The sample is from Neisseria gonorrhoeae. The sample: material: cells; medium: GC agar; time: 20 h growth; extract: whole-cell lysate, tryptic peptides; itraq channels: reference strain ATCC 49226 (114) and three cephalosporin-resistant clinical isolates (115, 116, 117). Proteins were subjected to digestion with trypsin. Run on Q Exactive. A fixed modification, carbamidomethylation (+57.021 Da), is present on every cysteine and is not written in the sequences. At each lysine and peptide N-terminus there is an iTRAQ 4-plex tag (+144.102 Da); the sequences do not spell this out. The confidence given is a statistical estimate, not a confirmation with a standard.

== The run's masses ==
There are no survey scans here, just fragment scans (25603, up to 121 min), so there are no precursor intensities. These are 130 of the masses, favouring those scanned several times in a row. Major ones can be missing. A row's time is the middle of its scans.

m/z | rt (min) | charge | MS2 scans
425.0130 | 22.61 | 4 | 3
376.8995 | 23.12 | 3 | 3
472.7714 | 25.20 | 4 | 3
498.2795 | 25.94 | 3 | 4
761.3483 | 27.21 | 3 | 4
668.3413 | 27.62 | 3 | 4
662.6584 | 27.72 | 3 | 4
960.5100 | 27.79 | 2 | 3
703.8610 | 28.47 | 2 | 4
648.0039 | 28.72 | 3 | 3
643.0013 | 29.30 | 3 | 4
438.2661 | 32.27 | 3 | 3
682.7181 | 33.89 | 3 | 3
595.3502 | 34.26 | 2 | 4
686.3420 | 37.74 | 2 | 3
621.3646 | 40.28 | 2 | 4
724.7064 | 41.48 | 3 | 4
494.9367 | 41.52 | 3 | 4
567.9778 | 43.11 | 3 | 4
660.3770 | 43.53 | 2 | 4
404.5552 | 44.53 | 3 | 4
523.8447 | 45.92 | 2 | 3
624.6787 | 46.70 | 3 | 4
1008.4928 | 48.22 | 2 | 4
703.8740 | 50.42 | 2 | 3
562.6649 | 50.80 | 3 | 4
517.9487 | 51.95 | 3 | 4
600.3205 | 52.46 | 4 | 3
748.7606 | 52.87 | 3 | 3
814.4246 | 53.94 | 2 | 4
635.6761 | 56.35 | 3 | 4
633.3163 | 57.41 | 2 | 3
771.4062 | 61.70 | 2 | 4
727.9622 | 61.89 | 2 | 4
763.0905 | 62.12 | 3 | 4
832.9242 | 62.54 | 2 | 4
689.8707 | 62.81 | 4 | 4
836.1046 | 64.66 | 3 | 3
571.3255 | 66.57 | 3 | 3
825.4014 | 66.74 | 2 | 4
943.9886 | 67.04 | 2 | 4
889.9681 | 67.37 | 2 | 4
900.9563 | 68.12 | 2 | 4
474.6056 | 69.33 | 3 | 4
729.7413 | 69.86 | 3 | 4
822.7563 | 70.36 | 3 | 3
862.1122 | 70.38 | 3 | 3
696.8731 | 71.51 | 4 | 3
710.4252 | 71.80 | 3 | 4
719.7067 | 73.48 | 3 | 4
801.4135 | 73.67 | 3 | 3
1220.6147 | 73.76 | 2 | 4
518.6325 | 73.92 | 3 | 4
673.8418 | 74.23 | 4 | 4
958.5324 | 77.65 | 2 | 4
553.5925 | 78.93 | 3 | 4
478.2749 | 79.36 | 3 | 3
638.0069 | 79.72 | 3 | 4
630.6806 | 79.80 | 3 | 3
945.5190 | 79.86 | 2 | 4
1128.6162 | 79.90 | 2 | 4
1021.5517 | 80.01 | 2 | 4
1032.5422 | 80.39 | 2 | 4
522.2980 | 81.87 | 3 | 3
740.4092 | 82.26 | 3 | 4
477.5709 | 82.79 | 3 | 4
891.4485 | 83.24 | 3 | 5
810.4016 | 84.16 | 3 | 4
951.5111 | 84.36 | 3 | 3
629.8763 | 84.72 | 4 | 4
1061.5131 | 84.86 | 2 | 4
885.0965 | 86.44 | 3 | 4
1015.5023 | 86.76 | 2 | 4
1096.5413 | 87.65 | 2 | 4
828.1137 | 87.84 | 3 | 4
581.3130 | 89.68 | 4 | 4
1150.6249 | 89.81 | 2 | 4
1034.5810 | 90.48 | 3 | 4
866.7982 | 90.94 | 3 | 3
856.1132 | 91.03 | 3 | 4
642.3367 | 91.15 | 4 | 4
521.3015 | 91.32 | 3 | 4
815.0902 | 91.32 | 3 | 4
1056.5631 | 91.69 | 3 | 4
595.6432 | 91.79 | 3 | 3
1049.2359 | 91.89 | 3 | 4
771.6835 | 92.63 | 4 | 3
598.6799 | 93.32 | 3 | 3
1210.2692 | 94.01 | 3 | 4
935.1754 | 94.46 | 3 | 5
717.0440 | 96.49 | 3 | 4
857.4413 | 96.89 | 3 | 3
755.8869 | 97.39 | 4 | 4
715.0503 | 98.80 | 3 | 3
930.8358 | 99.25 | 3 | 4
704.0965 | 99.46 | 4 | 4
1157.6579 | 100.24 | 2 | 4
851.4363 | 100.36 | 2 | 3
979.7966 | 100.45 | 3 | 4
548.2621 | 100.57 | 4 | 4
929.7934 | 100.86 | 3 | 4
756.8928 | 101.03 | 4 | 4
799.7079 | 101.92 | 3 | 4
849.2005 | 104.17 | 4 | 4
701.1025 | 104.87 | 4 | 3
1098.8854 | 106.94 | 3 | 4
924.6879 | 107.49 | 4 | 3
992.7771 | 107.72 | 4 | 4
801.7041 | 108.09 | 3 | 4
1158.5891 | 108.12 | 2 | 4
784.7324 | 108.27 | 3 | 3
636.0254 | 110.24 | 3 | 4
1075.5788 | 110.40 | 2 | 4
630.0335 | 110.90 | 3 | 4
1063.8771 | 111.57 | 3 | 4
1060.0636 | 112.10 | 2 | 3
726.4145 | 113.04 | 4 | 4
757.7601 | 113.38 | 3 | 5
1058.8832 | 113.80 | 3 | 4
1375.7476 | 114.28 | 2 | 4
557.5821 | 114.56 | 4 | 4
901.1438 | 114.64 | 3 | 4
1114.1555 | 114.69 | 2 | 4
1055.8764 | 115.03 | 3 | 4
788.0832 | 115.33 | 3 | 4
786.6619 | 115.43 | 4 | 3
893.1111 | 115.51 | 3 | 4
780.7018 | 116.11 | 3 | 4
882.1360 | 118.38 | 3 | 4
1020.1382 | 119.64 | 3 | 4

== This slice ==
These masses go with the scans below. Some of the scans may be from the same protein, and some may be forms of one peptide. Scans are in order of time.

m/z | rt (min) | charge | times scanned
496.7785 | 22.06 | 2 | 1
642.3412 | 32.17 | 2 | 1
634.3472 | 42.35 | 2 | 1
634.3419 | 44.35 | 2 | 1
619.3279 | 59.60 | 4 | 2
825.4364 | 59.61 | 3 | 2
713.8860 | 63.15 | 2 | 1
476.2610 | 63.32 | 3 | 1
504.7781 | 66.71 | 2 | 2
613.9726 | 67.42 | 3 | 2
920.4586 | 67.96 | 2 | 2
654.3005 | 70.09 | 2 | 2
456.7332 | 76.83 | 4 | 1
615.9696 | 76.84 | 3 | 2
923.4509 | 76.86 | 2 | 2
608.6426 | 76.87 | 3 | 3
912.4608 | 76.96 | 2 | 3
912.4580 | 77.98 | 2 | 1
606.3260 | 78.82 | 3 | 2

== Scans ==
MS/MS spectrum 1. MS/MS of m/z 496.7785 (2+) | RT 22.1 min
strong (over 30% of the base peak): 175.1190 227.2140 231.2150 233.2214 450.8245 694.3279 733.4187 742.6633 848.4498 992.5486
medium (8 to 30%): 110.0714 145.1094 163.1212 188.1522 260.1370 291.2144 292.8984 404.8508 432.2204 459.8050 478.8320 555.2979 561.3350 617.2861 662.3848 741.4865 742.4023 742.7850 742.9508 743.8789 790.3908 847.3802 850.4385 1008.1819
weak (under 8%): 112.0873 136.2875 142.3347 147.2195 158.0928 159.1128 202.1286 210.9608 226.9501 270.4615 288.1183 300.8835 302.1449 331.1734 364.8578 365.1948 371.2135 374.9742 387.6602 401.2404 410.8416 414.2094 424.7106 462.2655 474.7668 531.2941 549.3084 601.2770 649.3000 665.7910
Assignments: 112.0873 [imm R-NH3], 145.1094 [whole tag], 158.0928 [y1-NH3], 175.1190 [y1], 260.1370 [b1], 331.1734 [b2], 414.2094 [b3-H2O], 432.2204 [b3], 462.2655 [y4], 531.2941 [b4], 561.3350 [y5], 662.3848 [y6], 733.4187 [y7], 992.5486 [p]
Peptide matches:
1) DATVTSVR (confidence 98%)

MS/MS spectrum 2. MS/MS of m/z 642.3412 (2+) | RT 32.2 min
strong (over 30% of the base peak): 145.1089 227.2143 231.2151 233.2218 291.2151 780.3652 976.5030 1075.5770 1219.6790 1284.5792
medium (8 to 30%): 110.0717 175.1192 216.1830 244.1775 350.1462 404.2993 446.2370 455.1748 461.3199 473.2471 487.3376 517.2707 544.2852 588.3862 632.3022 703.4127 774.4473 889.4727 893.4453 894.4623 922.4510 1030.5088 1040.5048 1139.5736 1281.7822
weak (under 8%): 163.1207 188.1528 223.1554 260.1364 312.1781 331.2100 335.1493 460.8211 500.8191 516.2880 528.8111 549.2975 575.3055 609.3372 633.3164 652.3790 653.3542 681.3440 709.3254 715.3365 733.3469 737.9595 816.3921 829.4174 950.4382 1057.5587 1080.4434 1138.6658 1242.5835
Assignments: 145.1089 [whole tag], 216.1830 [a1], 244.1775 [b1], 291.2151 [y1], 331.2100 [b2], 404.2993 [y2], 446.2370 [b3], 487.3376 [y3-CH4SO], 517.2707 [b4], 588.3862 [y4-CH4SO], 632.3022 [b5], 652.3790 [y4], 703.4127 [y5-CH4SO], 715.3365 [b6-H2O], 733.3469 [b6], 774.4473 [y6-CH4SO], 889.4727 [y7-CH4SO], 976.5030 [y8-CH4SO], 1040.5048 [y8]
Peptide matches:
1) VSDADTM(ox)LK (confidence 99%)
Probably mixed in: DVNAHPDHIACSSLSR (3+, m/z 641.65): 175.1192 [y1], 473.2471 [b3], 544.2852 [b4], 549.2975 [y5], 681.3440 [b5], 709.3254 [y6], 780.3652 [y7], 893.4453 [y8], 1030.5088 [y9], 1242.5835 [y11]

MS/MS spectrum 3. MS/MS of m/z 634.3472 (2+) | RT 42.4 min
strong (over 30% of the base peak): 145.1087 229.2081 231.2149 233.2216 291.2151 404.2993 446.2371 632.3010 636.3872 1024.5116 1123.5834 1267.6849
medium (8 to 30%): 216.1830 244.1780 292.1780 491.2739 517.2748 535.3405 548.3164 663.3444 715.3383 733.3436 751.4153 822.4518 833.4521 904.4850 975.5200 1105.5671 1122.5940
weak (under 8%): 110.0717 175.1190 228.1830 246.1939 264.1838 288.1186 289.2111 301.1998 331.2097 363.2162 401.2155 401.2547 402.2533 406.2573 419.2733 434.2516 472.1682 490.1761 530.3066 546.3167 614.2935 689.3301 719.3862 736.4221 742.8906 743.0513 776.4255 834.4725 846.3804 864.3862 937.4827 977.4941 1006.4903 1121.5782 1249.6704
Relative to scan 2, this peptide measures about 15.99 Da lighter. Recurring here: scan 2's b1, b2, b3, b4, b5, b6, y1 and y2. Moved by the same mass: that scan's y4 to 636.3872, y8 to 1024.5116.
Assignments: 145.1087 [whole tag], 216.1830 [a1], 244.1780 [b1], 288.1186 [int ADT], 291.2151 [y1], 331.2097 [b2], 404.2993 [y2], 446.2371 [b3], 517.2748 [b4], 535.3405 [y3], 614.2935 [b5-H2O], 632.3010 [b5], 636.3872 [y4], 715.3383 [b6-H2O], 733.3436 [b6], 751.4153 [y5], 822.4518 [y6], 846.3804 [b7-H2O], 864.3862 [b7], 937.4827 [y7], 1024.5116 [y8], 1267.6849 [p]
Peptide matches:
1) VSDADTMLK (confidence 90%)
Probably mixed in: FAAGLDEQK (2+, m/z 633.85): 363.2162 [b2], 419.2733 [y2], 434.2516 [b3], 491.2739 [b4], 548.3164 [y3], 663.3444 [y4], 719.3862 [b6], 776.4255 [y5], 833.4521 [y6], 904.4850 [y7], 975.5200 [y8]

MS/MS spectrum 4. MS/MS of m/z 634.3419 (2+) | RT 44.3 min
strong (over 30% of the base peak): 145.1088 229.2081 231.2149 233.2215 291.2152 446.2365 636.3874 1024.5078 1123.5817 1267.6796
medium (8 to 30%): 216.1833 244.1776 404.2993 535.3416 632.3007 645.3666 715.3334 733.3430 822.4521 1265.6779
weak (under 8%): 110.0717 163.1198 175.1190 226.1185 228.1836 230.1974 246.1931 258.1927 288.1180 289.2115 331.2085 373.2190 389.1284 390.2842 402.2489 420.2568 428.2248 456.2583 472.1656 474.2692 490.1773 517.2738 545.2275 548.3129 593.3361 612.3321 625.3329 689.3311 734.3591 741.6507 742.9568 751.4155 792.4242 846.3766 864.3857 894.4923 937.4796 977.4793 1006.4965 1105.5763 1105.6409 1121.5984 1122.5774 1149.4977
The same precursor as scan 3, but 2 min later. Recurring here: scan 3's y1, y2, y3, y4, y5, y6, y7 and y8.
Assignments: 145.1088 [whole tag], 216.1833 [a1], 244.1776 [b1], 288.1180 [int ADT], 291.2152 [y1], 331.2085 [b2], 389.1284 [int SDAD], 404.2993 [y2], 428.2248 [b3-H2O], 446.2365 [b3], 517.2738 [b4], 535.3416 [y3], 625.3329 [p-H2O^2], 632.3007 [b5], 636.3874 [y4], 715.3334 [b6-H2O], 733.3430 [b6], 751.4155 [y5], 822.4521 [y6], 846.3766 [b7-H2O], 864.3857 [b7], 937.4796 [y7], 977.4793 [b8], 1006.4965 [y8-H2O], 1024.5078 [y8], 1267.6796 [p]
Peptide matches:
1) VSDADTMLK (confidence 99%)

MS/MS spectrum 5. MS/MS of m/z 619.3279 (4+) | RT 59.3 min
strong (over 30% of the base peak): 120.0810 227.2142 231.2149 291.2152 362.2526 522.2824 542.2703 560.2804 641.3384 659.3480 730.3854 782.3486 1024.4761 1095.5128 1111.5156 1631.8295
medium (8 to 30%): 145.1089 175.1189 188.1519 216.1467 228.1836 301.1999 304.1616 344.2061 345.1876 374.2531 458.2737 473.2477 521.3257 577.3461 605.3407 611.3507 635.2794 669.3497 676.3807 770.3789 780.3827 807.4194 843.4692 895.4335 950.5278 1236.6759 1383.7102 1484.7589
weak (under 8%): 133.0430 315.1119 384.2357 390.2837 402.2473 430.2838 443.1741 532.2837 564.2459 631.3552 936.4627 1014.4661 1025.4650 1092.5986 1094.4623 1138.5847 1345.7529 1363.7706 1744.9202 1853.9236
Assignments: 120.0810 [imm F], 133.0430 [imm C(cam)], 145.1089 [whole tag], 188.1519 [a1], 216.1467 [b1], 291.2152 [y1], 315.1119 [int PGC], 344.2061 [b2], 362.2526 [y2], 374.2531 [int TK], 443.1741 [int PGCQ], 473.2477 [b3], 522.2824 [y3], 532.2837 [a4], 542.2703 [b4-H2O], 560.2804 [b4], 631.3552 [a5], 641.3384 [b5-H2O], 659.3480 [b5], 669.3497 [y4], 730.3854 [b6], 780.3827 [y5-NH3], 807.4194 [y11-H2O^2], 843.4692 [b7], 1014.4661 [y7], 1111.5156 [y8], 1383.7102 [y9], 1484.7589 [y10], 1631.8295 [y11], 1744.9202 [y12]
Peptide matches:
1) AQESVAIFTKPGCQFCAK (confidence 99%)
Probably mixed in: AELFAMEER (2+, m/z 620.31): 175.1189 [y1], 304.1616 [y2], 345.1876 [b2], 458.2737 [b3], 564.2459 [y4], 605.3407 [b4], 635.2794 [y5], 676.3807 [b5], 782.3486 [y6], 895.4335 [y7], 936.4627 [b7], 1024.4761 [y8]

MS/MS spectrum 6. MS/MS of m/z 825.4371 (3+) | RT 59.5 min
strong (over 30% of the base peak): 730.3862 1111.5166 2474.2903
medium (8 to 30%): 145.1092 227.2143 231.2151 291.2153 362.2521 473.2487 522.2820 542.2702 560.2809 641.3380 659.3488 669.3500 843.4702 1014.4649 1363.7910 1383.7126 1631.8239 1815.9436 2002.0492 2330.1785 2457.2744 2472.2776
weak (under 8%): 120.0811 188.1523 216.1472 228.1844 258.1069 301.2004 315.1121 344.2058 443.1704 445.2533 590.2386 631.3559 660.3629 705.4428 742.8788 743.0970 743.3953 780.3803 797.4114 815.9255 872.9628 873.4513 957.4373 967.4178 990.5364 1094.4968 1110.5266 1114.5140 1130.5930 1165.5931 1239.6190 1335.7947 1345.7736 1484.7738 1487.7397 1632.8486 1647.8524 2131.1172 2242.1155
The same neutral mass as scan 5, at another charge and at about the same time. Shared peaks include scan 5's y2, y3, y4, y7, y8, y9, y10 and y11.
Assignments: 120.0811 [imm F], 145.1092 [whole tag], 188.1523 [a1], 216.1472 [b1], 258.1069 [int QE], 291.2153 [y1], 315.1121 [int PGC], 344.2058 [b2], 362.2521 [y2], 443.1704 [int PGCQ], 445.2533 [a3], 473.2487 [b3], 522.2820 [y3], 542.2702 [b4-H2O], 560.2809 [b4], 590.2386 [int PGCQF], 631.3559 [a5], 641.3380 [b5-H2O], 659.3488 [b5], 669.3500 [y4], 730.3862 [b6], 742.8788 [y10^2], 780.3803 [y5-NH3], 797.4114 [y5], 843.4702 [b7], 872.9628 [y12^2], 957.4373 [y6], 990.5364 [b8], 1014.4649 [y7], 1094.4968 [y8-NH3], 1111.5166 [y8], 1335.7947 [a10], 1345.7736 [b10-H2O], 1363.7910 [b10], 1383.7126 [y9], 1484.7738 [y10], 1631.8239 [y11], 1815.9436 [y13], 2002.0492 [y15], 2131.1172 [y16], 2242.1155 [y17-NH3], 2474.2903 [p]
Peptide matches:
1) AQESVAIFTKPGCQFCAK (confidence 99%)

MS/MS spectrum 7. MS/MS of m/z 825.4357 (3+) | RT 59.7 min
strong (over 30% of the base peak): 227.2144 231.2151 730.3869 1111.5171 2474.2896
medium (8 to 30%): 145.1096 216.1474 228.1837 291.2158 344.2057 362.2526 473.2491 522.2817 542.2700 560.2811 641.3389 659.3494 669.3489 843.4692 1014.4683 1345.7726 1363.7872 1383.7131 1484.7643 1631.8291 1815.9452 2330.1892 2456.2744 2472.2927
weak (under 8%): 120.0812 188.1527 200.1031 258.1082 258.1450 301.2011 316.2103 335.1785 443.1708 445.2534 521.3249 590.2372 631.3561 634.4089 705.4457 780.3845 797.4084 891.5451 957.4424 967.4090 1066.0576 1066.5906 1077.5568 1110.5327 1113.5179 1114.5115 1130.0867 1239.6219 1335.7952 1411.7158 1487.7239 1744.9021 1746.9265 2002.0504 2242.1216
Same neutral mass as scan 5, at another charge and at about the same time. Shared peaks include that scan's y3, y4, y7, y8, y9, y10, y11 and y12.
Assignments: 120.0812 [imm F], 145.1096 [whole tag], 188.1527 [a1], 216.1474 [b1], 258.1082 [int QE], 258.1450 [int SVA], 291.2158 [y1], 316.2103 [a2], 335.1785 [y4^2], 344.2057 [b2], 362.2526 [y2], 443.1708 [int PGCQ], 445.2534 [a3], 473.2491 [b3], 521.3249 [int FTK], 522.2817 [y3], 542.2700 [b4-H2O], 560.2811 [b4], 590.2372 [int PGCQF], 631.3561 [a5], 634.4089 [int IFTK], 641.3389 [b5-H2O], 659.3494 [b5], 669.3489 [y4], 730.3869 [b6], 780.3845 [y5-NH3], 797.4084 [y5], 843.4692 [b7], 957.4424 [y6], 1014.4683 [y7], 1066.0576 [y16^2], 1111.5171 [y8], 1130.0867 [y17^2], 1335.7952 [a10], 1345.7726 [b10-H2O], 1363.7872 [b10], 1383.7131 [y9], 1484.7643 [y10], 1631.8291 [y11], 1744.9021 [y12], 1815.9452 [y13], 2002.0504 [y15], 2242.1216 [y17-NH3], 2474.2896 [p]
Peptide matches:
1) AQESVAIFTKPGCQFCAK (confidence 99%)

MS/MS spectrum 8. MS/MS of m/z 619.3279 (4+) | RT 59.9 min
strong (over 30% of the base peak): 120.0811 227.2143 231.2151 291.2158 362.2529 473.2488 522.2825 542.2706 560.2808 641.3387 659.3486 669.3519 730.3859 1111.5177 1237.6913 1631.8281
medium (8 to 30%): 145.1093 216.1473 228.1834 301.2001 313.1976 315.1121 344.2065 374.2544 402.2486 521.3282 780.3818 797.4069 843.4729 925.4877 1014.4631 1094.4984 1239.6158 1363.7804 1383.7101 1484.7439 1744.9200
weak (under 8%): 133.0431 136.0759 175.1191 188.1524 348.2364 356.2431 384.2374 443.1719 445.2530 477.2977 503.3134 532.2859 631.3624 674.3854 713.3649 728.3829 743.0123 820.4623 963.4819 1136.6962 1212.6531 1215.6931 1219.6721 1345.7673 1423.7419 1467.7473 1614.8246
Same precursor as scan 5. The peaks in common include scan 5's y2, y3, y4, y7, y8, y9, y11 and y12.
Assignments: 120.0811 [imm F], 133.0431 [imm C(cam)], 145.1093 [whole tag], 188.1524 [a1], 216.1473 [b1], 291.2158 [y1], 315.1121 [int PGC], 344.2065 [b2], 356.2431 [int TK-H2O], 362.2529 [y2], 374.2544 [int TK], 443.1719 [int PGCQ], 445.2530 [a3], 473.2488 [b3], 522.2825 [y3], 532.2859 [a4], 542.2706 [b4-H2O], 560.2808 [b4], 641.3387 [b5-H2O], 659.3486 [b5], 669.3519 [y4], 713.3649 [b6-NH3], 730.3859 [b6], 780.3818 [y5-NH3], 797.4069 [y5], 843.4729 [b7], 1014.4631 [y7], 1094.4984 [y8-NH3], 1111.5177 [y8], 1345.7673 [b10-H2O], 1363.7804 [b10], 1383.7101 [y9], 1467.7473 [y10-NH3], 1631.8281 [y11], 1744.9200 [y12]
Peptide matches:
1) AQESVAIFTKPGCQFCAK (confidence 99%)

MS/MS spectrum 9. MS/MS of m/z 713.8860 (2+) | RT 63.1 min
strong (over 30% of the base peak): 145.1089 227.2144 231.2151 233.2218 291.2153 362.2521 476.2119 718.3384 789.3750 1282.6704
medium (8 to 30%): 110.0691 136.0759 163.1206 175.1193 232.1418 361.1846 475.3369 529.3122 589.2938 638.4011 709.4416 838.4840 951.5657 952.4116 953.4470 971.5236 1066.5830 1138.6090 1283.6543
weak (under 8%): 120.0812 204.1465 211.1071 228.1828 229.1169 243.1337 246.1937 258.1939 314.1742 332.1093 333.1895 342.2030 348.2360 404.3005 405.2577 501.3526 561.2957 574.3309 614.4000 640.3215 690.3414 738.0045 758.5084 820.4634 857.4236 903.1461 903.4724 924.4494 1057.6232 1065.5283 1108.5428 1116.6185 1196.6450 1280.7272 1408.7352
Assignments: 136.0759 [imm Y], 145.1089 [whole tag], 204.1465 [a1], 229.1169 [int DL], 232.1418 [b1], 243.1337 [int LE], 291.2153 [y1], 314.1742 [int LEA], 333.1895 [a2], 361.1846 [b2], 362.2521 [y2], 475.3369 [y3], 476.2119 [b3], 589.2938 [b4], 638.4011 [y4], 690.3414 [a5], 709.4416 [y5], 718.3384 [b5], 789.3750 [b6], 820.4634 [y6-H2O], 838.4840 [y6], 951.5657 [y7], 1065.5283 [b8], 1066.5830 [y8]
Peptide matches:
1) SEDLEAYLAK (confidence 99%)

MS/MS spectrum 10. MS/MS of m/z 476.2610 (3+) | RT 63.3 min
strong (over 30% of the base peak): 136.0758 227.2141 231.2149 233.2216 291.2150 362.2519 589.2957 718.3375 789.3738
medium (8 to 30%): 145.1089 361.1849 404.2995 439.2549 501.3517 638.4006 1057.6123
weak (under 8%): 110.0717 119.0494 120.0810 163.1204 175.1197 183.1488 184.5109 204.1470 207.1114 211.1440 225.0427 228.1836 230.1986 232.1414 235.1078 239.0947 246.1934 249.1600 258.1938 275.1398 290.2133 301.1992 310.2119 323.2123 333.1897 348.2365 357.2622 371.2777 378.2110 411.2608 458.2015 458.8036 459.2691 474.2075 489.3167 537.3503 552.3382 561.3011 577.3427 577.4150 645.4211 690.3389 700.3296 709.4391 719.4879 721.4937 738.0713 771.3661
Same neutral mass as scan 9, in a different charge state and at about the same time. Recurring here: scan 9's b2, b4, b5, b6, y1, y2, y4 and y5.
Assignments: 136.0758 [imm Y], 145.1089 [whole tag], 204.1470 [a1], 207.1114 [int AY-CO], 232.1414 [b1], 235.1078 [int AY], 291.2150 [y1], 333.1897 [a2], 361.1849 [b2], 362.2519 [y2], 458.2015 [b3-H2O], 561.3011 [a4], 589.2957 [b4], 638.4006 [y4], 690.3389 [a5], 700.3296 [b5-H2O], 709.4391 [y5], 718.3375 [b5], 771.3661 [b6-H2O], 789.3738 [b6]
Peptide matches:
1) SEDLEAYLAK (confidence 99%)

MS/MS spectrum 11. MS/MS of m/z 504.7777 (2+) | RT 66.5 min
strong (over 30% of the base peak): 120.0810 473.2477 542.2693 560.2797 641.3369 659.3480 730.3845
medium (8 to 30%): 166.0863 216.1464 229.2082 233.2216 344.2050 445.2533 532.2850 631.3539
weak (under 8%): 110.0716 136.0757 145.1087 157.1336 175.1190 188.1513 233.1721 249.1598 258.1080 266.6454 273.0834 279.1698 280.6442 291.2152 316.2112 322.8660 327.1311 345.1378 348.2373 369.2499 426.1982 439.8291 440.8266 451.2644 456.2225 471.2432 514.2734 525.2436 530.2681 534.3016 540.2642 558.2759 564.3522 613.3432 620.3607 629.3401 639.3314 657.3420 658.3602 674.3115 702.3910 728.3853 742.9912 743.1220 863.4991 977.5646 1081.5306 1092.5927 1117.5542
Compared with scan 5, this peptide measures about 1465.74 Da lighter. The peaks in common include scan 5's b1, b2, b3, b4, b5 and b6. Moved by the same mass: scan 5's y11 to 166.0863 (y1 here).
Assignments: 120.0810 [imm F], 145.1087 [whole tag], 166.0863 [y1], 188.1513 [a1], 216.1464 [b1], 258.1080 [int QE], 279.1698 [y2], 316.2112 [a2], 327.1311 [int QES-H2O], 344.2050 [b2], 345.1378 [int QES], 445.2533 [a3], 456.2225 [b3-NH3], 473.2477 [b3], 532.2850 [a4], 542.2693 [b4-H2O], 560.2797 [b4], 631.3539 [a5], 641.3369 [b5-H2O], 659.3480 [b5], 702.3910 [a6], 730.3845 [b6]
Peptide matches:
1) AQESVAIF (confidence 99%)

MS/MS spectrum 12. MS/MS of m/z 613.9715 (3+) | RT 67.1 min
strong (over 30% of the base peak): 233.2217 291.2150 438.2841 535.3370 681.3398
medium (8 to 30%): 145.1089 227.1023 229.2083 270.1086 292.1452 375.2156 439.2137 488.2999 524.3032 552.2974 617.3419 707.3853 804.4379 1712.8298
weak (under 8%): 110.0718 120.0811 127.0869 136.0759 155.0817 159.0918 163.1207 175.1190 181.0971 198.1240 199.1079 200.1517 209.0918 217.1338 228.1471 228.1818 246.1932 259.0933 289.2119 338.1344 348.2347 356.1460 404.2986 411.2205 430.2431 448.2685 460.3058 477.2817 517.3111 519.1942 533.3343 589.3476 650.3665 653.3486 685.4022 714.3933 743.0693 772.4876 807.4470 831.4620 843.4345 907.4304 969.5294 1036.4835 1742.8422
Assignments: 120.0811 [imm F], 127.0869 [int PG-CO], 145.1089 [whole tag], 155.0817 [int PG], 199.1079 [int EP-CO], 209.0918 [int EP-H2O], 227.1023 [int EP], 259.0933 [int EE], 270.1086 [int PGD], 291.2150 [y1], 292.1452 [b1], 338.1344 [int EPE-H2O], 356.1460 [int EPE], 375.2156 [b2-CH4SO], 411.2205 [a2], 438.2841 [y2], 439.2137 [b2], 488.2999 [b3-CH4SO], 524.3032 [a3], 535.3370 [y3], 552.2974 [b3], 617.3419 [b4-CH4SO], 650.3665 [y4], 653.3486 [a4], 681.3398 [b4], 707.3853 [y5], 714.3933 [b5-CH4SO], 804.4379 [y6], 843.4345 [b6-CH4SO], 907.4304 [b6], 1036.4835 [b7]
Peptide matches:
1) M(ox)FIEPEEPGDPFK (confidence 99%)

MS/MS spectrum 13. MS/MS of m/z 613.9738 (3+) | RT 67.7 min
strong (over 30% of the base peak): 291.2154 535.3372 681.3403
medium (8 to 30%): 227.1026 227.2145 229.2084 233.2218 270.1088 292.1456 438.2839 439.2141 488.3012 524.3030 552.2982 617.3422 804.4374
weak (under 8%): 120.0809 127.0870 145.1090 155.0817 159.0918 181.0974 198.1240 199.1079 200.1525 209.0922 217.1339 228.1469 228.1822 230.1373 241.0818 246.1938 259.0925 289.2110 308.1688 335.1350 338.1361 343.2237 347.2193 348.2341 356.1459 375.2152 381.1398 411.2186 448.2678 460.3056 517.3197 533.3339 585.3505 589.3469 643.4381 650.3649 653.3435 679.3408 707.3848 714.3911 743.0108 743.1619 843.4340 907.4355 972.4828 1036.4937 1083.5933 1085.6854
The same precursor as scan 12. The peaks in common include that scan's b4, b6, y1, y2, y3, y4, y5 and y6.
Assignments: 120.0809 [imm F], 127.0870 [int PG-CO], 145.1090 [whole tag], 155.0817 [int PG], 199.1079 [int EP-CO], 209.0922 [int EP-H2O], 227.1026 [int EP], 241.0818 [int EE-H2O], 259.0925 [int EE], 270.1088 [int PGD], 291.2154 [y1], 292.1456 [b1], 338.1361 [int EPE-H2O], 356.1459 [int EPE], 375.2152 [b2-CH4SO], 411.2186 [a2], 438.2839 [y2], 439.2141 [b2], 488.3012 [b3-CH4SO], 524.3030 [a3], 535.3372 [y3], 552.2982 [b3], 617.3422 [b4-CH4SO], 650.3649 [y4], 653.3435 [a4], 681.3403 [b4], 707.3848 [y5], 714.3911 [b5-CH4SO], 804.4374 [y6], 843.4340 [b6-CH4SO], 907.4355 [b6], 972.4828 [b7-CH4SO]
Peptide matches:
1) M(ox)FIEPEEPGDPFK (confidence 99%)

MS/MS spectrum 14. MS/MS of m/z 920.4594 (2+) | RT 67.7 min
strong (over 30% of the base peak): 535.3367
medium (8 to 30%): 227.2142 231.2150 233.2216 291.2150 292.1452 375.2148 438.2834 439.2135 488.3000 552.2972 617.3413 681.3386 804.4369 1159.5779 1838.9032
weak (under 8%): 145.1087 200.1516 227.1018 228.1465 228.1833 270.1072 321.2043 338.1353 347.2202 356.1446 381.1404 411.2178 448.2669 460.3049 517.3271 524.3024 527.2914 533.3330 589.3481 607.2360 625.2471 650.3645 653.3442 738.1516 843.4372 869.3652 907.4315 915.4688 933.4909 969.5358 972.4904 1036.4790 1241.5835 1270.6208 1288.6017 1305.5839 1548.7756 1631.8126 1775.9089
Same neutral mass as scan 13, in a different charge state and at about the same time. Shared peaks include scan 13's b3, b4, b6, y1, y2, y3, y4 and y6.
Assignments: 145.1087 [whole tag], 227.1018 [int EP], 270.1072 [int PGD], 291.2150 [y1], 292.1452 [b1], 338.1353 [int EPE-H2O], 356.1446 [int EPE], 375.2148 [b2-CH4SO], 411.2178 [a2], 438.2834 [y2], 439.2135 [b2], 488.3000 [b3-CH4SO], 517.3271 [y3-H2O], 524.3024 [a3], 535.3367 [y3], 552.2972 [b3], 617.3413 [b4-CH4SO], 625.2471 [int PEEPGD], 650.3645 [y4], 653.3442 [a4], 681.3386 [b4], 804.4369 [y6], 843.4372 [b6-CH4SO], 907.4315 [b6], 915.4688 [y7-H2O], 1036.4790 [b7], 1159.5779 [y9], 1241.5835 [b10-CH4SO], 1305.5839 [b10], 1548.7756 [y12]
Peptide matches:
1) M(ox)FIEPEEPGDPFK (confidence 99%)

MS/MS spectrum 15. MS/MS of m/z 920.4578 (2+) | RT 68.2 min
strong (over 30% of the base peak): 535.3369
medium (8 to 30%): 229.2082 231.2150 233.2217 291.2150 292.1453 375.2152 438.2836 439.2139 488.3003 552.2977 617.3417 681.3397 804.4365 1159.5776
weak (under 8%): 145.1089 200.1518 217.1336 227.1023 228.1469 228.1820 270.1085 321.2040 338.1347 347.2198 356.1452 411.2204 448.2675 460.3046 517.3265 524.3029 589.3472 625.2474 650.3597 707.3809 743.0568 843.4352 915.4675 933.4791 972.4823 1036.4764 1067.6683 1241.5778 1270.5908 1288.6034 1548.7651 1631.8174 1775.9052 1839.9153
The same neutral mass as scan 13, at another charge. Recurring here: scan 13's b3, b4, y1, y2, y3, y4, y5 and y6.
Assignments: 145.1089 [whole tag], 227.1023 [int EP], 270.1085 [int PGD], 291.2150 [y1], 292.1453 [b1], 338.1347 [int EPE-H2O], 356.1452 [int EPE], 375.2152 [b2-CH4SO], 411.2204 [a2], 438.2836 [y2], 439.2139 [b2], 488.3003 [b3-CH4SO], 517.3265 [y3-H2O], 524.3029 [a3], 535.3369 [y3], 552.2977 [b3], 617.3417 [b4-CH4SO], 625.2474 [int PEEPGD], 650.3597 [y4], 681.3397 [b4], 707.3809 [y5], 804.4365 [y6], 843.4352 [b6-CH4SO], 915.4675 [y7-H2O], 933.4791 [y7], 972.4823 [b7-CH4SO], 1036.4764 [b7], 1159.5776 [y9], 1241.5778 [b10-CH4SO], 1288.6034 [y10], 1548.7651 [y12], 1839.9153 [p]
Peptide matches:
1) M(ox)FIEPEEPGDPFK (confidence 99%)

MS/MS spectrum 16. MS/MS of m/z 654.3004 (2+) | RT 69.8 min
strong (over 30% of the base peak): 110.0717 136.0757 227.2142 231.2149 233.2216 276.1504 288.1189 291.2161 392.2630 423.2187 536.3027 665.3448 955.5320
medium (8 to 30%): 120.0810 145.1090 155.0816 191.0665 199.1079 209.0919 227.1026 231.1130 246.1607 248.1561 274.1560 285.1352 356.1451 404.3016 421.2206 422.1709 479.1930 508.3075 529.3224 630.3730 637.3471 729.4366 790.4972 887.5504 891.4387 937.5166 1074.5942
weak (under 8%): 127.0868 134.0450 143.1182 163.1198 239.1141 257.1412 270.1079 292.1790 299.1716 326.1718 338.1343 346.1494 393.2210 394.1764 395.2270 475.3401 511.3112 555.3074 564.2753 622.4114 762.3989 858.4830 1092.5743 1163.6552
Assignments: 120.0810 [imm F], 134.0450 [y1], 145.1090 [whole tag], 191.0665 [y2], 248.1561 [a1], 270.1079 [y3-H2O], 276.1504 [b1], 288.1189 [y3], 338.1343 [int EPE-H2O], 356.1451 [int EPE], 395.2270 [a2], 423.2187 [b2], 508.3075 [a3], 536.3027 [b3], 637.3471 [a4], 665.3448 [b4], 762.3989 [b5], 891.4387 [b6]
Peptide matches:
1) MFIEPEEPGD (confidence 99%)

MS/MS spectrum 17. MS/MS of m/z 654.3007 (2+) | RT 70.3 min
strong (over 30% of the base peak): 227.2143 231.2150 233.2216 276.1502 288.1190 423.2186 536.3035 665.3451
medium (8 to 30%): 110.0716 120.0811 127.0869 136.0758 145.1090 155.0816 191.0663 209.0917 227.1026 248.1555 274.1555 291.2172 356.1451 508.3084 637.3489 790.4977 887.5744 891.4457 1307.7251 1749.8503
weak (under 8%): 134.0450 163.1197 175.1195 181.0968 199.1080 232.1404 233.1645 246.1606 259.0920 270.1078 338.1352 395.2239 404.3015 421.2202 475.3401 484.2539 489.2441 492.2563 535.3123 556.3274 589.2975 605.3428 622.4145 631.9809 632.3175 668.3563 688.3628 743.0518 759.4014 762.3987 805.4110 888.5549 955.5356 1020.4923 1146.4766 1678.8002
Same precursor as scan 16. The peaks in common include that scan's b2, b3, b4, b5, b6, y1, y2 and y3.
Assignments: 120.0811 [imm F], 127.0869 [int PG-CO], 134.0450 [y1], 145.1090 [whole tag], 155.0816 [int PG], 191.0663 [y2], 199.1080 [int EP-CO], 209.0917 [int EP-H2O], 227.1026 [int EP], 248.1555 [a1], 259.0920 [int EE], 270.1078 [y3-H2O], 276.1502 [b1], 288.1190 [y3], 338.1352 [int EPE-H2O], 356.1451 [int EPE], 395.2239 [a2], 423.2186 [b2], 508.3084 [a3], 536.3035 [b3], 637.3489 [a4], 665.3451 [b4], 762.3987 [b5], 891.4457 [b6], 1020.4923 [b7]
Peptide matches:
1) MFIEPEEPGD (confidence 99%)

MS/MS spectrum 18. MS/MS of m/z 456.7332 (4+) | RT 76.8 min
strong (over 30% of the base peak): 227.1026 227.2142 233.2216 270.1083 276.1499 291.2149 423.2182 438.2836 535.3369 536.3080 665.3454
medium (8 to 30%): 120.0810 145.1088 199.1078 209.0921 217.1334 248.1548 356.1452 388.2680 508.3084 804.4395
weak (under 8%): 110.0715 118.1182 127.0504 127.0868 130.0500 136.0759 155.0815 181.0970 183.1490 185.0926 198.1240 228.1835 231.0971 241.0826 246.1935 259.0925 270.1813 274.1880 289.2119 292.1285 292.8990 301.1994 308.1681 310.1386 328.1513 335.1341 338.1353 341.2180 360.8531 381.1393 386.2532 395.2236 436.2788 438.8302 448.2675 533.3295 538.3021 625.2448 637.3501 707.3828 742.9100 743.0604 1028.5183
Against scan 12, this peptide measures about 15.99 Da lighter. The peaks in common include scan 12's y1, y2, y3, y5 and y6. Shifted by that mass: scan 12's b1 to 276.1499, b2 to 423.2182, b3 to 536.3080, b4 to 665.3454.
Assignments: 120.0810 [imm F], 127.0868 [int PG-CO], 145.1088 [whole tag], 155.0815 [int PG], 199.1078 [int EP-CO], 209.0921 [int EP-H2O], 227.1026 [int EP], 231.0971 [int EE-CO], 241.0826 [int EE-H2O], 248.1548 [a1], 259.0925 [int EE], 270.1083 [int PGD], 274.1880 [y1-NH3], 276.1499 [b1], 291.2149 [y1], 338.1353 [int EPE-H2O], 356.1452 [int EPE], 395.2236 [a2], 423.2182 [b2], 438.2836 [y2], 508.3084 [a3], 535.3369 [y3], 536.3080 [b3], 625.2448 [int PEEPGD], 637.3501 [a4], 665.3454 [b4], 707.3828 [y5], 804.4395 [y6]
Peptide matches:
1) MFIEPEEPGDPFK (confidence 99%)

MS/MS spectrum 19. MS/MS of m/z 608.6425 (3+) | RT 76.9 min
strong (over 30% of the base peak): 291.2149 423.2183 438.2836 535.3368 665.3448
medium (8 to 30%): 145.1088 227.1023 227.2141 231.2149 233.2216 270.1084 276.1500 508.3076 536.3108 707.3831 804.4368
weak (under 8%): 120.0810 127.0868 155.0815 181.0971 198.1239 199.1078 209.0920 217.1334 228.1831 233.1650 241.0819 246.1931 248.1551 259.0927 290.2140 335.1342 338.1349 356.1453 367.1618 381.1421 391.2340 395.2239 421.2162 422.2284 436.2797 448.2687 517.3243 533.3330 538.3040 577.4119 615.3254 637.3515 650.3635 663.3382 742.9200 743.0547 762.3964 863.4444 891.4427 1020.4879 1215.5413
The same neutral mass as scan 18, at another charge and at about the same time. Recurring here: scan 18's b1, b2, b4, y1, y2, y3, y5 and y6.
Assignments: 120.0810 [imm F], 127.0868 [int PG-CO], 145.1088 [whole tag], 155.0815 [int PG], 199.1078 [int EP-CO], 209.0920 [int EP-H2O], 227.1023 [int EP], 241.0819 [int EE-H2O], 248.1551 [a1], 259.0927 [int EE], 270.1084 [int PGD], 276.1500 [b1], 291.2149 [y1], 338.1349 [int EPE-H2O], 356.1453 [int EPE], 367.1618 [int PGDP], 395.2239 [a2], 423.2183 [b2], 438.2836 [y2], 508.3076 [a3], 517.3243 [y3-H2O], 535.3368 [y3], 637.3515 [a4], 650.3635 [y4], 665.3448 [b4], 707.3831 [y5], 762.3964 [b5], 804.4368 [y6], 863.4444 [a6], 891.4427 [b6], 1020.4879 [b7]
Peptide matches:
1) MFIEPEEPGDPFK (confidence 99%)

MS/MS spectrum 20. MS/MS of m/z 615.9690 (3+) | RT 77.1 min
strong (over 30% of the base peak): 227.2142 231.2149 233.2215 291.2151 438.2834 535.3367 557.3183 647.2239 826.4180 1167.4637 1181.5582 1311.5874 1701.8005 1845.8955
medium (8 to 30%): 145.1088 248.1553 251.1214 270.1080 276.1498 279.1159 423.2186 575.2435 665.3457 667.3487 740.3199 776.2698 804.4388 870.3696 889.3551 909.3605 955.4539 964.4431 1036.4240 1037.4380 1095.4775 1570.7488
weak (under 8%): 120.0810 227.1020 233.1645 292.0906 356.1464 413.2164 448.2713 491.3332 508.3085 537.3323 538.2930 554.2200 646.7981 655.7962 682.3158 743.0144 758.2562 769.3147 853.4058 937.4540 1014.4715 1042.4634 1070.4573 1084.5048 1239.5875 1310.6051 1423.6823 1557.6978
Against scan 19, the neutral mass is about 21.98 Da heavier. The peaks in common include scan 19's b1, b2, b4, y1, y2, y3 and y6. Shifted by that mass: that scan's b7 to 1042.4634.
Assignments: 120.0810 [imm F], 145.1088 [whole tag], 227.1020 [int EP], 248.1553 [a1], 270.1080 [int PGD], 276.1498 [b1], 291.2151 [y1], 356.1464 [int EPE], 423.2186 [b2], 438.2834 [y2], 508.3085 [a3], 535.3367 [y3], 646.7981 [y10-H2O^2], 647.2239 [int PEE(na)PGD], 665.3457 [b4], 804.4388 [y6], 937.4540 [y7-H2O], 955.4539 [y7], 1014.4715 [a7], 1042.4634 [b7], 1084.5048 [y8], 1181.5582 [y9], 1310.6051 [y10], 1423.6823 [y11], 1570.7488 [y12], 1845.8955 [p]
Peptide matches:
1) MFIEPEEPGDPFK + a sodium ion in place of a proton (+21.982 Da) (site open) (confidence 90%)

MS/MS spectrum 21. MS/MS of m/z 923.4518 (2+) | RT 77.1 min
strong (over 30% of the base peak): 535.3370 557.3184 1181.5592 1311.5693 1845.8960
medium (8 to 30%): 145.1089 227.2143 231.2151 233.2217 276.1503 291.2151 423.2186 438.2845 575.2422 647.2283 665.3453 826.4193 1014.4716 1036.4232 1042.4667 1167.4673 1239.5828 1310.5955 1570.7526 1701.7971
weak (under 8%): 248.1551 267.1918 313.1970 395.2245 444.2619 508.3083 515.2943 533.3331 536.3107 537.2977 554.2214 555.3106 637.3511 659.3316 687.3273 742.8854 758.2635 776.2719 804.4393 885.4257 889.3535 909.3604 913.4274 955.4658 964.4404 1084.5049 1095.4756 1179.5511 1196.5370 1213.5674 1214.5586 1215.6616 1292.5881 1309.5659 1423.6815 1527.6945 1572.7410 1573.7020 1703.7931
Same neutral mass as scan 20, in a different charge state and at about the same time. Shared peaks include scan 20's y3, y6, y7, y8, y9, y10, y11 and y12.
Assignments: 145.1089 [whole tag], 248.1551 [a1], 276.1503 [b1], 291.2151 [y1], 395.2245 [a2], 423.2186 [b2], 438.2845 [y2], 508.3083 [a3], 535.3370 [y3], 637.3511 [a4], 647.2283 [int PEE(na)PGD], 665.3453 [b4], 804.4393 [y6], 955.4658 [y7], 1014.4716 [a7], 1042.4667 [b7], 1084.5049 [y8], 1181.5592 [y9], 1196.5370 [b9], 1292.5881 [y10-H2O], 1310.5955 [y10], 1311.5693 [b10], 1423.6815 [y11], 1570.7526 [y12], 1845.8960 [p]
Peptide matches:
1) MFIEPEEPGDPFK, carrying a sodium ion in place of a proton (+21.982 Da) at an undetermined site (confidence 90%)

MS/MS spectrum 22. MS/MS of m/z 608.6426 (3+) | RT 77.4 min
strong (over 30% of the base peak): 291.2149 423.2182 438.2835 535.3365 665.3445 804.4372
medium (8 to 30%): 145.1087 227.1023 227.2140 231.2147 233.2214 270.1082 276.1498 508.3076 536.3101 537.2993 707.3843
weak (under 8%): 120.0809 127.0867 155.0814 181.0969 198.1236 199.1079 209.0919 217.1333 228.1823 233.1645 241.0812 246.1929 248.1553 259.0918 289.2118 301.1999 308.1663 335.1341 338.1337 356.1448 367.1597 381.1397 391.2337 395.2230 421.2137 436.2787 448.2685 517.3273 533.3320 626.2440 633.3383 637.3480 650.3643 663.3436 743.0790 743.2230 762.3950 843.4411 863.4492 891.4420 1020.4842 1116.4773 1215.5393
The same precursor as scan 19. The peaks in common include that scan's b6, b7, y1, y2, y3, y4, y5 and y6.
Assignments: 120.0809 [imm F], 127.0867 [int PG-CO], 145.1087 [whole tag], 155.0814 [int PG], 199.1079 [int EP-CO], 209.0919 [int EP-H2O], 227.1023 [int EP], 241.0812 [int EE-H2O], 248.1553 [a1], 259.0918 [int EE], 270.1082 [int PGD], 276.1498 [b1], 291.2149 [y1], 338.1337 [int EPE-H2O], 356.1448 [int EPE], 367.1597 [int PGDP], 395.2230 [a2], 423.2182 [b2], 438.2835 [y2], 508.3076 [a3], 517.3273 [y3-H2O], 535.3365 [y3], 633.3383 [y4-NH3], 637.3480 [a4], 650.3643 [y4], 665.3445 [b4], 707.3843 [y5], 762.3950 [b5], 804.4372 [y6], 863.4492 [a6], 891.4420 [b6], 1020.4842 [b7]
Peptide matches:
1) MFIEPEEPGDPFK (confidence 99%)

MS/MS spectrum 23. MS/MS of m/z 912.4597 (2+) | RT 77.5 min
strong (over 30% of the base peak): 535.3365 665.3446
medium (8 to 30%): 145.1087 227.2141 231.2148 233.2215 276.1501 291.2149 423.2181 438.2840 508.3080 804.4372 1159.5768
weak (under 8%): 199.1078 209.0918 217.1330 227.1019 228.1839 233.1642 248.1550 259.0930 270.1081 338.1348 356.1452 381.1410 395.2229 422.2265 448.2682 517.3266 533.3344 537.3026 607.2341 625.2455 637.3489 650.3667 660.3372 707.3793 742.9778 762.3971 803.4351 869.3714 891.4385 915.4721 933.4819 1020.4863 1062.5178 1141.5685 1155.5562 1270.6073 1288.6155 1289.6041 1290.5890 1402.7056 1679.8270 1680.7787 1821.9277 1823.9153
The same neutral mass as scan 19, at another charge. Recurring here: scan 19's b6, b7, y1, y2, y3, y4, y5 and y6.
Assignments: 145.1087 [whole tag], 199.1078 [int EP-CO], 209.0918 [int EP-H2O], 227.1019 [int EP], 248.1550 [a1], 259.0930 [int EE], 270.1081 [int PGD], 276.1501 [b1], 291.2149 [y1], 338.1348 [int EPE-H2O], 356.1452 [int EPE], 395.2229 [a2], 423.2181 [b2], 438.2840 [y2], 508.3080 [a3], 517.3266 [y3-H2O], 535.3365 [y3], 625.2455 [int PEEPGD], 637.3489 [a4], 650.3667 [y4], 665.3446 [b4], 707.3793 [y5], 762.3971 [b5], 804.4372 [y6], 891.4385 [b6], 915.4721 [y7-H2O], 933.4819 [y7], 1020.4863 [b7], 1062.5178 [y8], 1141.5685 [y9-H2O], 1159.5768 [y9], 1270.6073 [y10-H2O], 1288.6155 [y10], 1823.9153 [p]
Peptide matches:
1) MFIEPEEPGDPFK (confidence 99%)

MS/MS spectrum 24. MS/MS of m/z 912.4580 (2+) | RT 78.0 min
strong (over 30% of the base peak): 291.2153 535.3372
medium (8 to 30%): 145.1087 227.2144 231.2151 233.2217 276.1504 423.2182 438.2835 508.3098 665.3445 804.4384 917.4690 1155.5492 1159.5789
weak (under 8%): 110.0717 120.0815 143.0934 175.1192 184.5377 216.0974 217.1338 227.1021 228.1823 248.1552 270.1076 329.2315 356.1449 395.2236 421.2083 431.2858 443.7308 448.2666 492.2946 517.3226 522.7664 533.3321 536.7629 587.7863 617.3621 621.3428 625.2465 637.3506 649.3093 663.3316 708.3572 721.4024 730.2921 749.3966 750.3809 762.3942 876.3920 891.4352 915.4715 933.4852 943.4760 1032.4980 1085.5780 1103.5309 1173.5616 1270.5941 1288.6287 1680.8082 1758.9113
Same neutral mass as scan 18, in a different charge state. Recurring here: scan 18's b1, b2, b4, y1, y2, y3 and y6.
Assignments: 120.0815 [imm F], 145.1087 [whole tag], 227.1021 [int EP], 248.1552 [a1], 270.1076 [int PGD], 276.1504 [b1], 291.2153 [y1], 356.1449 [int EPE], 395.2236 [a2], 423.2182 [b2], 438.2835 [y2], 508.3098 [a3], 517.3226 [y3-H2O], 522.7664 [y8-H2O^2], 535.3372 [y3], 625.2465 [int PEEPGD], 637.3506 [a4], 665.3445 [b4], 762.3942 [b5], 804.4384 [y6], 891.4352 [b6], 915.4715 [y7-H2O], 933.4852 [y7], 1159.5789 [y9], 1288.6287 [y10]
Peptide matches:
1) MFIEPEEPGDPFK (confidence 99%)

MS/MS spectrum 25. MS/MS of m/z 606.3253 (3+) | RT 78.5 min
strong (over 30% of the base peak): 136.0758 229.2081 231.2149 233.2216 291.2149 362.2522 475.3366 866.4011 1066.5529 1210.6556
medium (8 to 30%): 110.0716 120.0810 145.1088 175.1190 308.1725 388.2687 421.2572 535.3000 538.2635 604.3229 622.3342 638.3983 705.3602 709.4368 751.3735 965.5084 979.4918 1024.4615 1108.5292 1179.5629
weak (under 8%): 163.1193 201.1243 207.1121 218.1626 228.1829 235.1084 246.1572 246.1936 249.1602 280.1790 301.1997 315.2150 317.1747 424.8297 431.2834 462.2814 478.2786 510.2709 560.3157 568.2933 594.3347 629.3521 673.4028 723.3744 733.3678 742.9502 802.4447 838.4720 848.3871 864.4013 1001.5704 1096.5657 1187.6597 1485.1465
Compared with scan 10, the neutral mass is about 390.19 Da heavier. Recurring here: scan 10's y1, y2, y4 and y5. Moved by the same mass: scan 10's b1 to 622.3342 (b5 here), b2 to 751.3735 (b6 here), b4 to 979.4918 (b8 here), b5 to 1108.5292 (b9 here), b6 to 1179.5629 (b10 here).
Assignments: 136.0758 [imm Y], 145.1088 [whole tag], 207.1121 [int AY-CO], 235.1084 [int AY], 280.1790 [a1], 291.2149 [y1], 308.1725 [b1], 362.2522 [y2], 421.2572 [b2], 475.3366 [y3], 478.2786 [b3], 535.3000 [b4], 594.3347 [a5], 604.3229 [b5-H2O], 622.3342 [b5], 638.3983 [y4], 709.4368 [y5], 723.3744 [a6], 733.3678 [b6-H2O], 751.3735 [b6], 838.4720 [y6], 848.3871 [b7-H2O], 866.4011 [b7], 979.4918 [b8], 1108.5292 [b9], 1179.5629 [b10]
Peptide matches:
1) YIGGSEDLEAYLAK (confidence 99%)

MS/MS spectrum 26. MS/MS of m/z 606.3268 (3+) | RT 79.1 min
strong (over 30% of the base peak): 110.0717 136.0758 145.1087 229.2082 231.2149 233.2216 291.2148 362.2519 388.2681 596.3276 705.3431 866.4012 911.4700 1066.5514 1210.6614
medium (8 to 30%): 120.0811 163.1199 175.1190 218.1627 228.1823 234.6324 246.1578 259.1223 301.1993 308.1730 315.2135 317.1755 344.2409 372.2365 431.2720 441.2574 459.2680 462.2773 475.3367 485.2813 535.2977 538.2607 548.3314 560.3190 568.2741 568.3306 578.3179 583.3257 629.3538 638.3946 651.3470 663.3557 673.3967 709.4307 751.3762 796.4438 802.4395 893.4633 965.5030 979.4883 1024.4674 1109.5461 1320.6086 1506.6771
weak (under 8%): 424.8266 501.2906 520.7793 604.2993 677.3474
The same precursor as scan 25. The peaks in common include that scan's b6, b7, b8, y1, y2, y3, y4 and y5.
Assignments: 136.0758 [imm Y], 145.1087 [whole tag], 291.2148 [y1], 308.1730 [b1], 344.2409 [y2-H2O], 362.2519 [y2], 475.3367 [y3], 535.2977 [b4], 638.3946 [y4], 709.4307 [y5], 751.3762 [b6], 866.4012 [b7], 979.4883 [b8]
Peptide matches:
1) YIGGSEDLEAYLAK (confidence 99%)
Probably mixed in: GGLSHISDMIDWAK (3+, m/z 606.65): 372.2365 [b3], 459.2680 [b4], 548.3314 [y3], 596.3276 [b5], 663.3557 [y4], 796.4438 [b7], 911.4700 [b8], 1109.5461 [y8]

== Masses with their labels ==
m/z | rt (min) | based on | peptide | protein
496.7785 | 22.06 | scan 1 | DATVTSVR | Hybrid peroxiredoxin hyPrx5 (A0A1D3ETN3)
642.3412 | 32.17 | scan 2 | VSDADTM(ox)LK | Hybrid peroxiredoxin hyPrx5 (A0A1D3ETN3)
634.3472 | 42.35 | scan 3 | VSDADTMLK | Hybrid peroxiredoxin hyPrx5 (A0A1D3ETN3)
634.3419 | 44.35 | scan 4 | VSDADTMLK | Hybrid peroxiredoxin hyPrx5 (A0A1D3ETN3)
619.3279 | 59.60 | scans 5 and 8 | AQESVAIFTKPGCQFCAK | Hybrid peroxiredoxin hyPrx5 (A0A1D3ETN3)
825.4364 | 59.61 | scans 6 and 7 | AQESVAIFTKPGCQFCAK | Hybrid peroxiredoxin hyPrx5 (A0A1D3ETN3)
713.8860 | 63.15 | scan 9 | SEDLEAYLAK | Hybrid peroxiredoxin hyPrx5 (A0A1D3ETN3)
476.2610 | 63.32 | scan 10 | SEDLEAYLAK | Hybrid peroxiredoxin hyPrx5 (A0A1D3ETN3)
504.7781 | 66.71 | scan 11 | AQESVAIF | Hybrid peroxiredoxin hyPrx5 (A0A1D3ETN3)
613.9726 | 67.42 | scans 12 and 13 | M(ox)FIEPEEPGDPFK | Hybrid peroxiredoxin hyPrx5 (A0A1D3ETN3)
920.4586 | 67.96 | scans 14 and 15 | M(ox)FIEPEEPGDPFK | Hybrid peroxiredoxin hyPrx5 (A0A1D3ETN3)
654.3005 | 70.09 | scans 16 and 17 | MFIEPEEPGD | Hybrid peroxiredoxin hyPrx5 (A0A1D3ETN3)
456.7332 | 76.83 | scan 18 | MFIEPEEPGDPFK | Hybrid peroxiredoxin hyPrx5 (A0A1D3ETN3)
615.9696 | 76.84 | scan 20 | MFIEPEEPGDPFK and a sodium ion in place of a proton (+21.982 Da), position not fixed by the fragments | Hybrid peroxiredoxin hyPrx5 (A0A1D3ETN3)
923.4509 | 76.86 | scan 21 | MFIEPEEPGDPFK with a sodium ion in place of a proton (+21.982 Da); the site is not settled | Hybrid peroxiredoxin hyPrx5 (A0A1D3ETN3)
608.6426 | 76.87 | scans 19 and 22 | MFIEPEEPGDPFK | Hybrid peroxiredoxin hyPrx5 (A0A1D3ETN3)
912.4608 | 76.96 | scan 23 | MFIEPEEPGDPFK | Hybrid peroxiredoxin hyPrx5 (A0A1D3ETN3)
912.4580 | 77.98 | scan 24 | MFIEPEEPGDPFK | Hybrid peroxiredoxin hyPrx5 (A0A1D3ETN3)
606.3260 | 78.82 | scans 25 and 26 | YIGGSEDLEAYLAK | Hybrid peroxiredoxin hyPrx5 (A0A1D3ETN3)

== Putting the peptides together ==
- Scans 1, 2, 3, 4, 5, 6, 7, 8, 9, 10, 11, 12, 13, 14, 15, 16, 17, 18, 19, 20, 21, 22, 23, 24, 25 and 26: 8 peptides of Hybrid peroxiredoxin hyPrx5 (E8M63_09815, A0A1D3ETN3). These scans cover residues 141-162, 170-187, 207-214 and 231-244 of its 245 residues.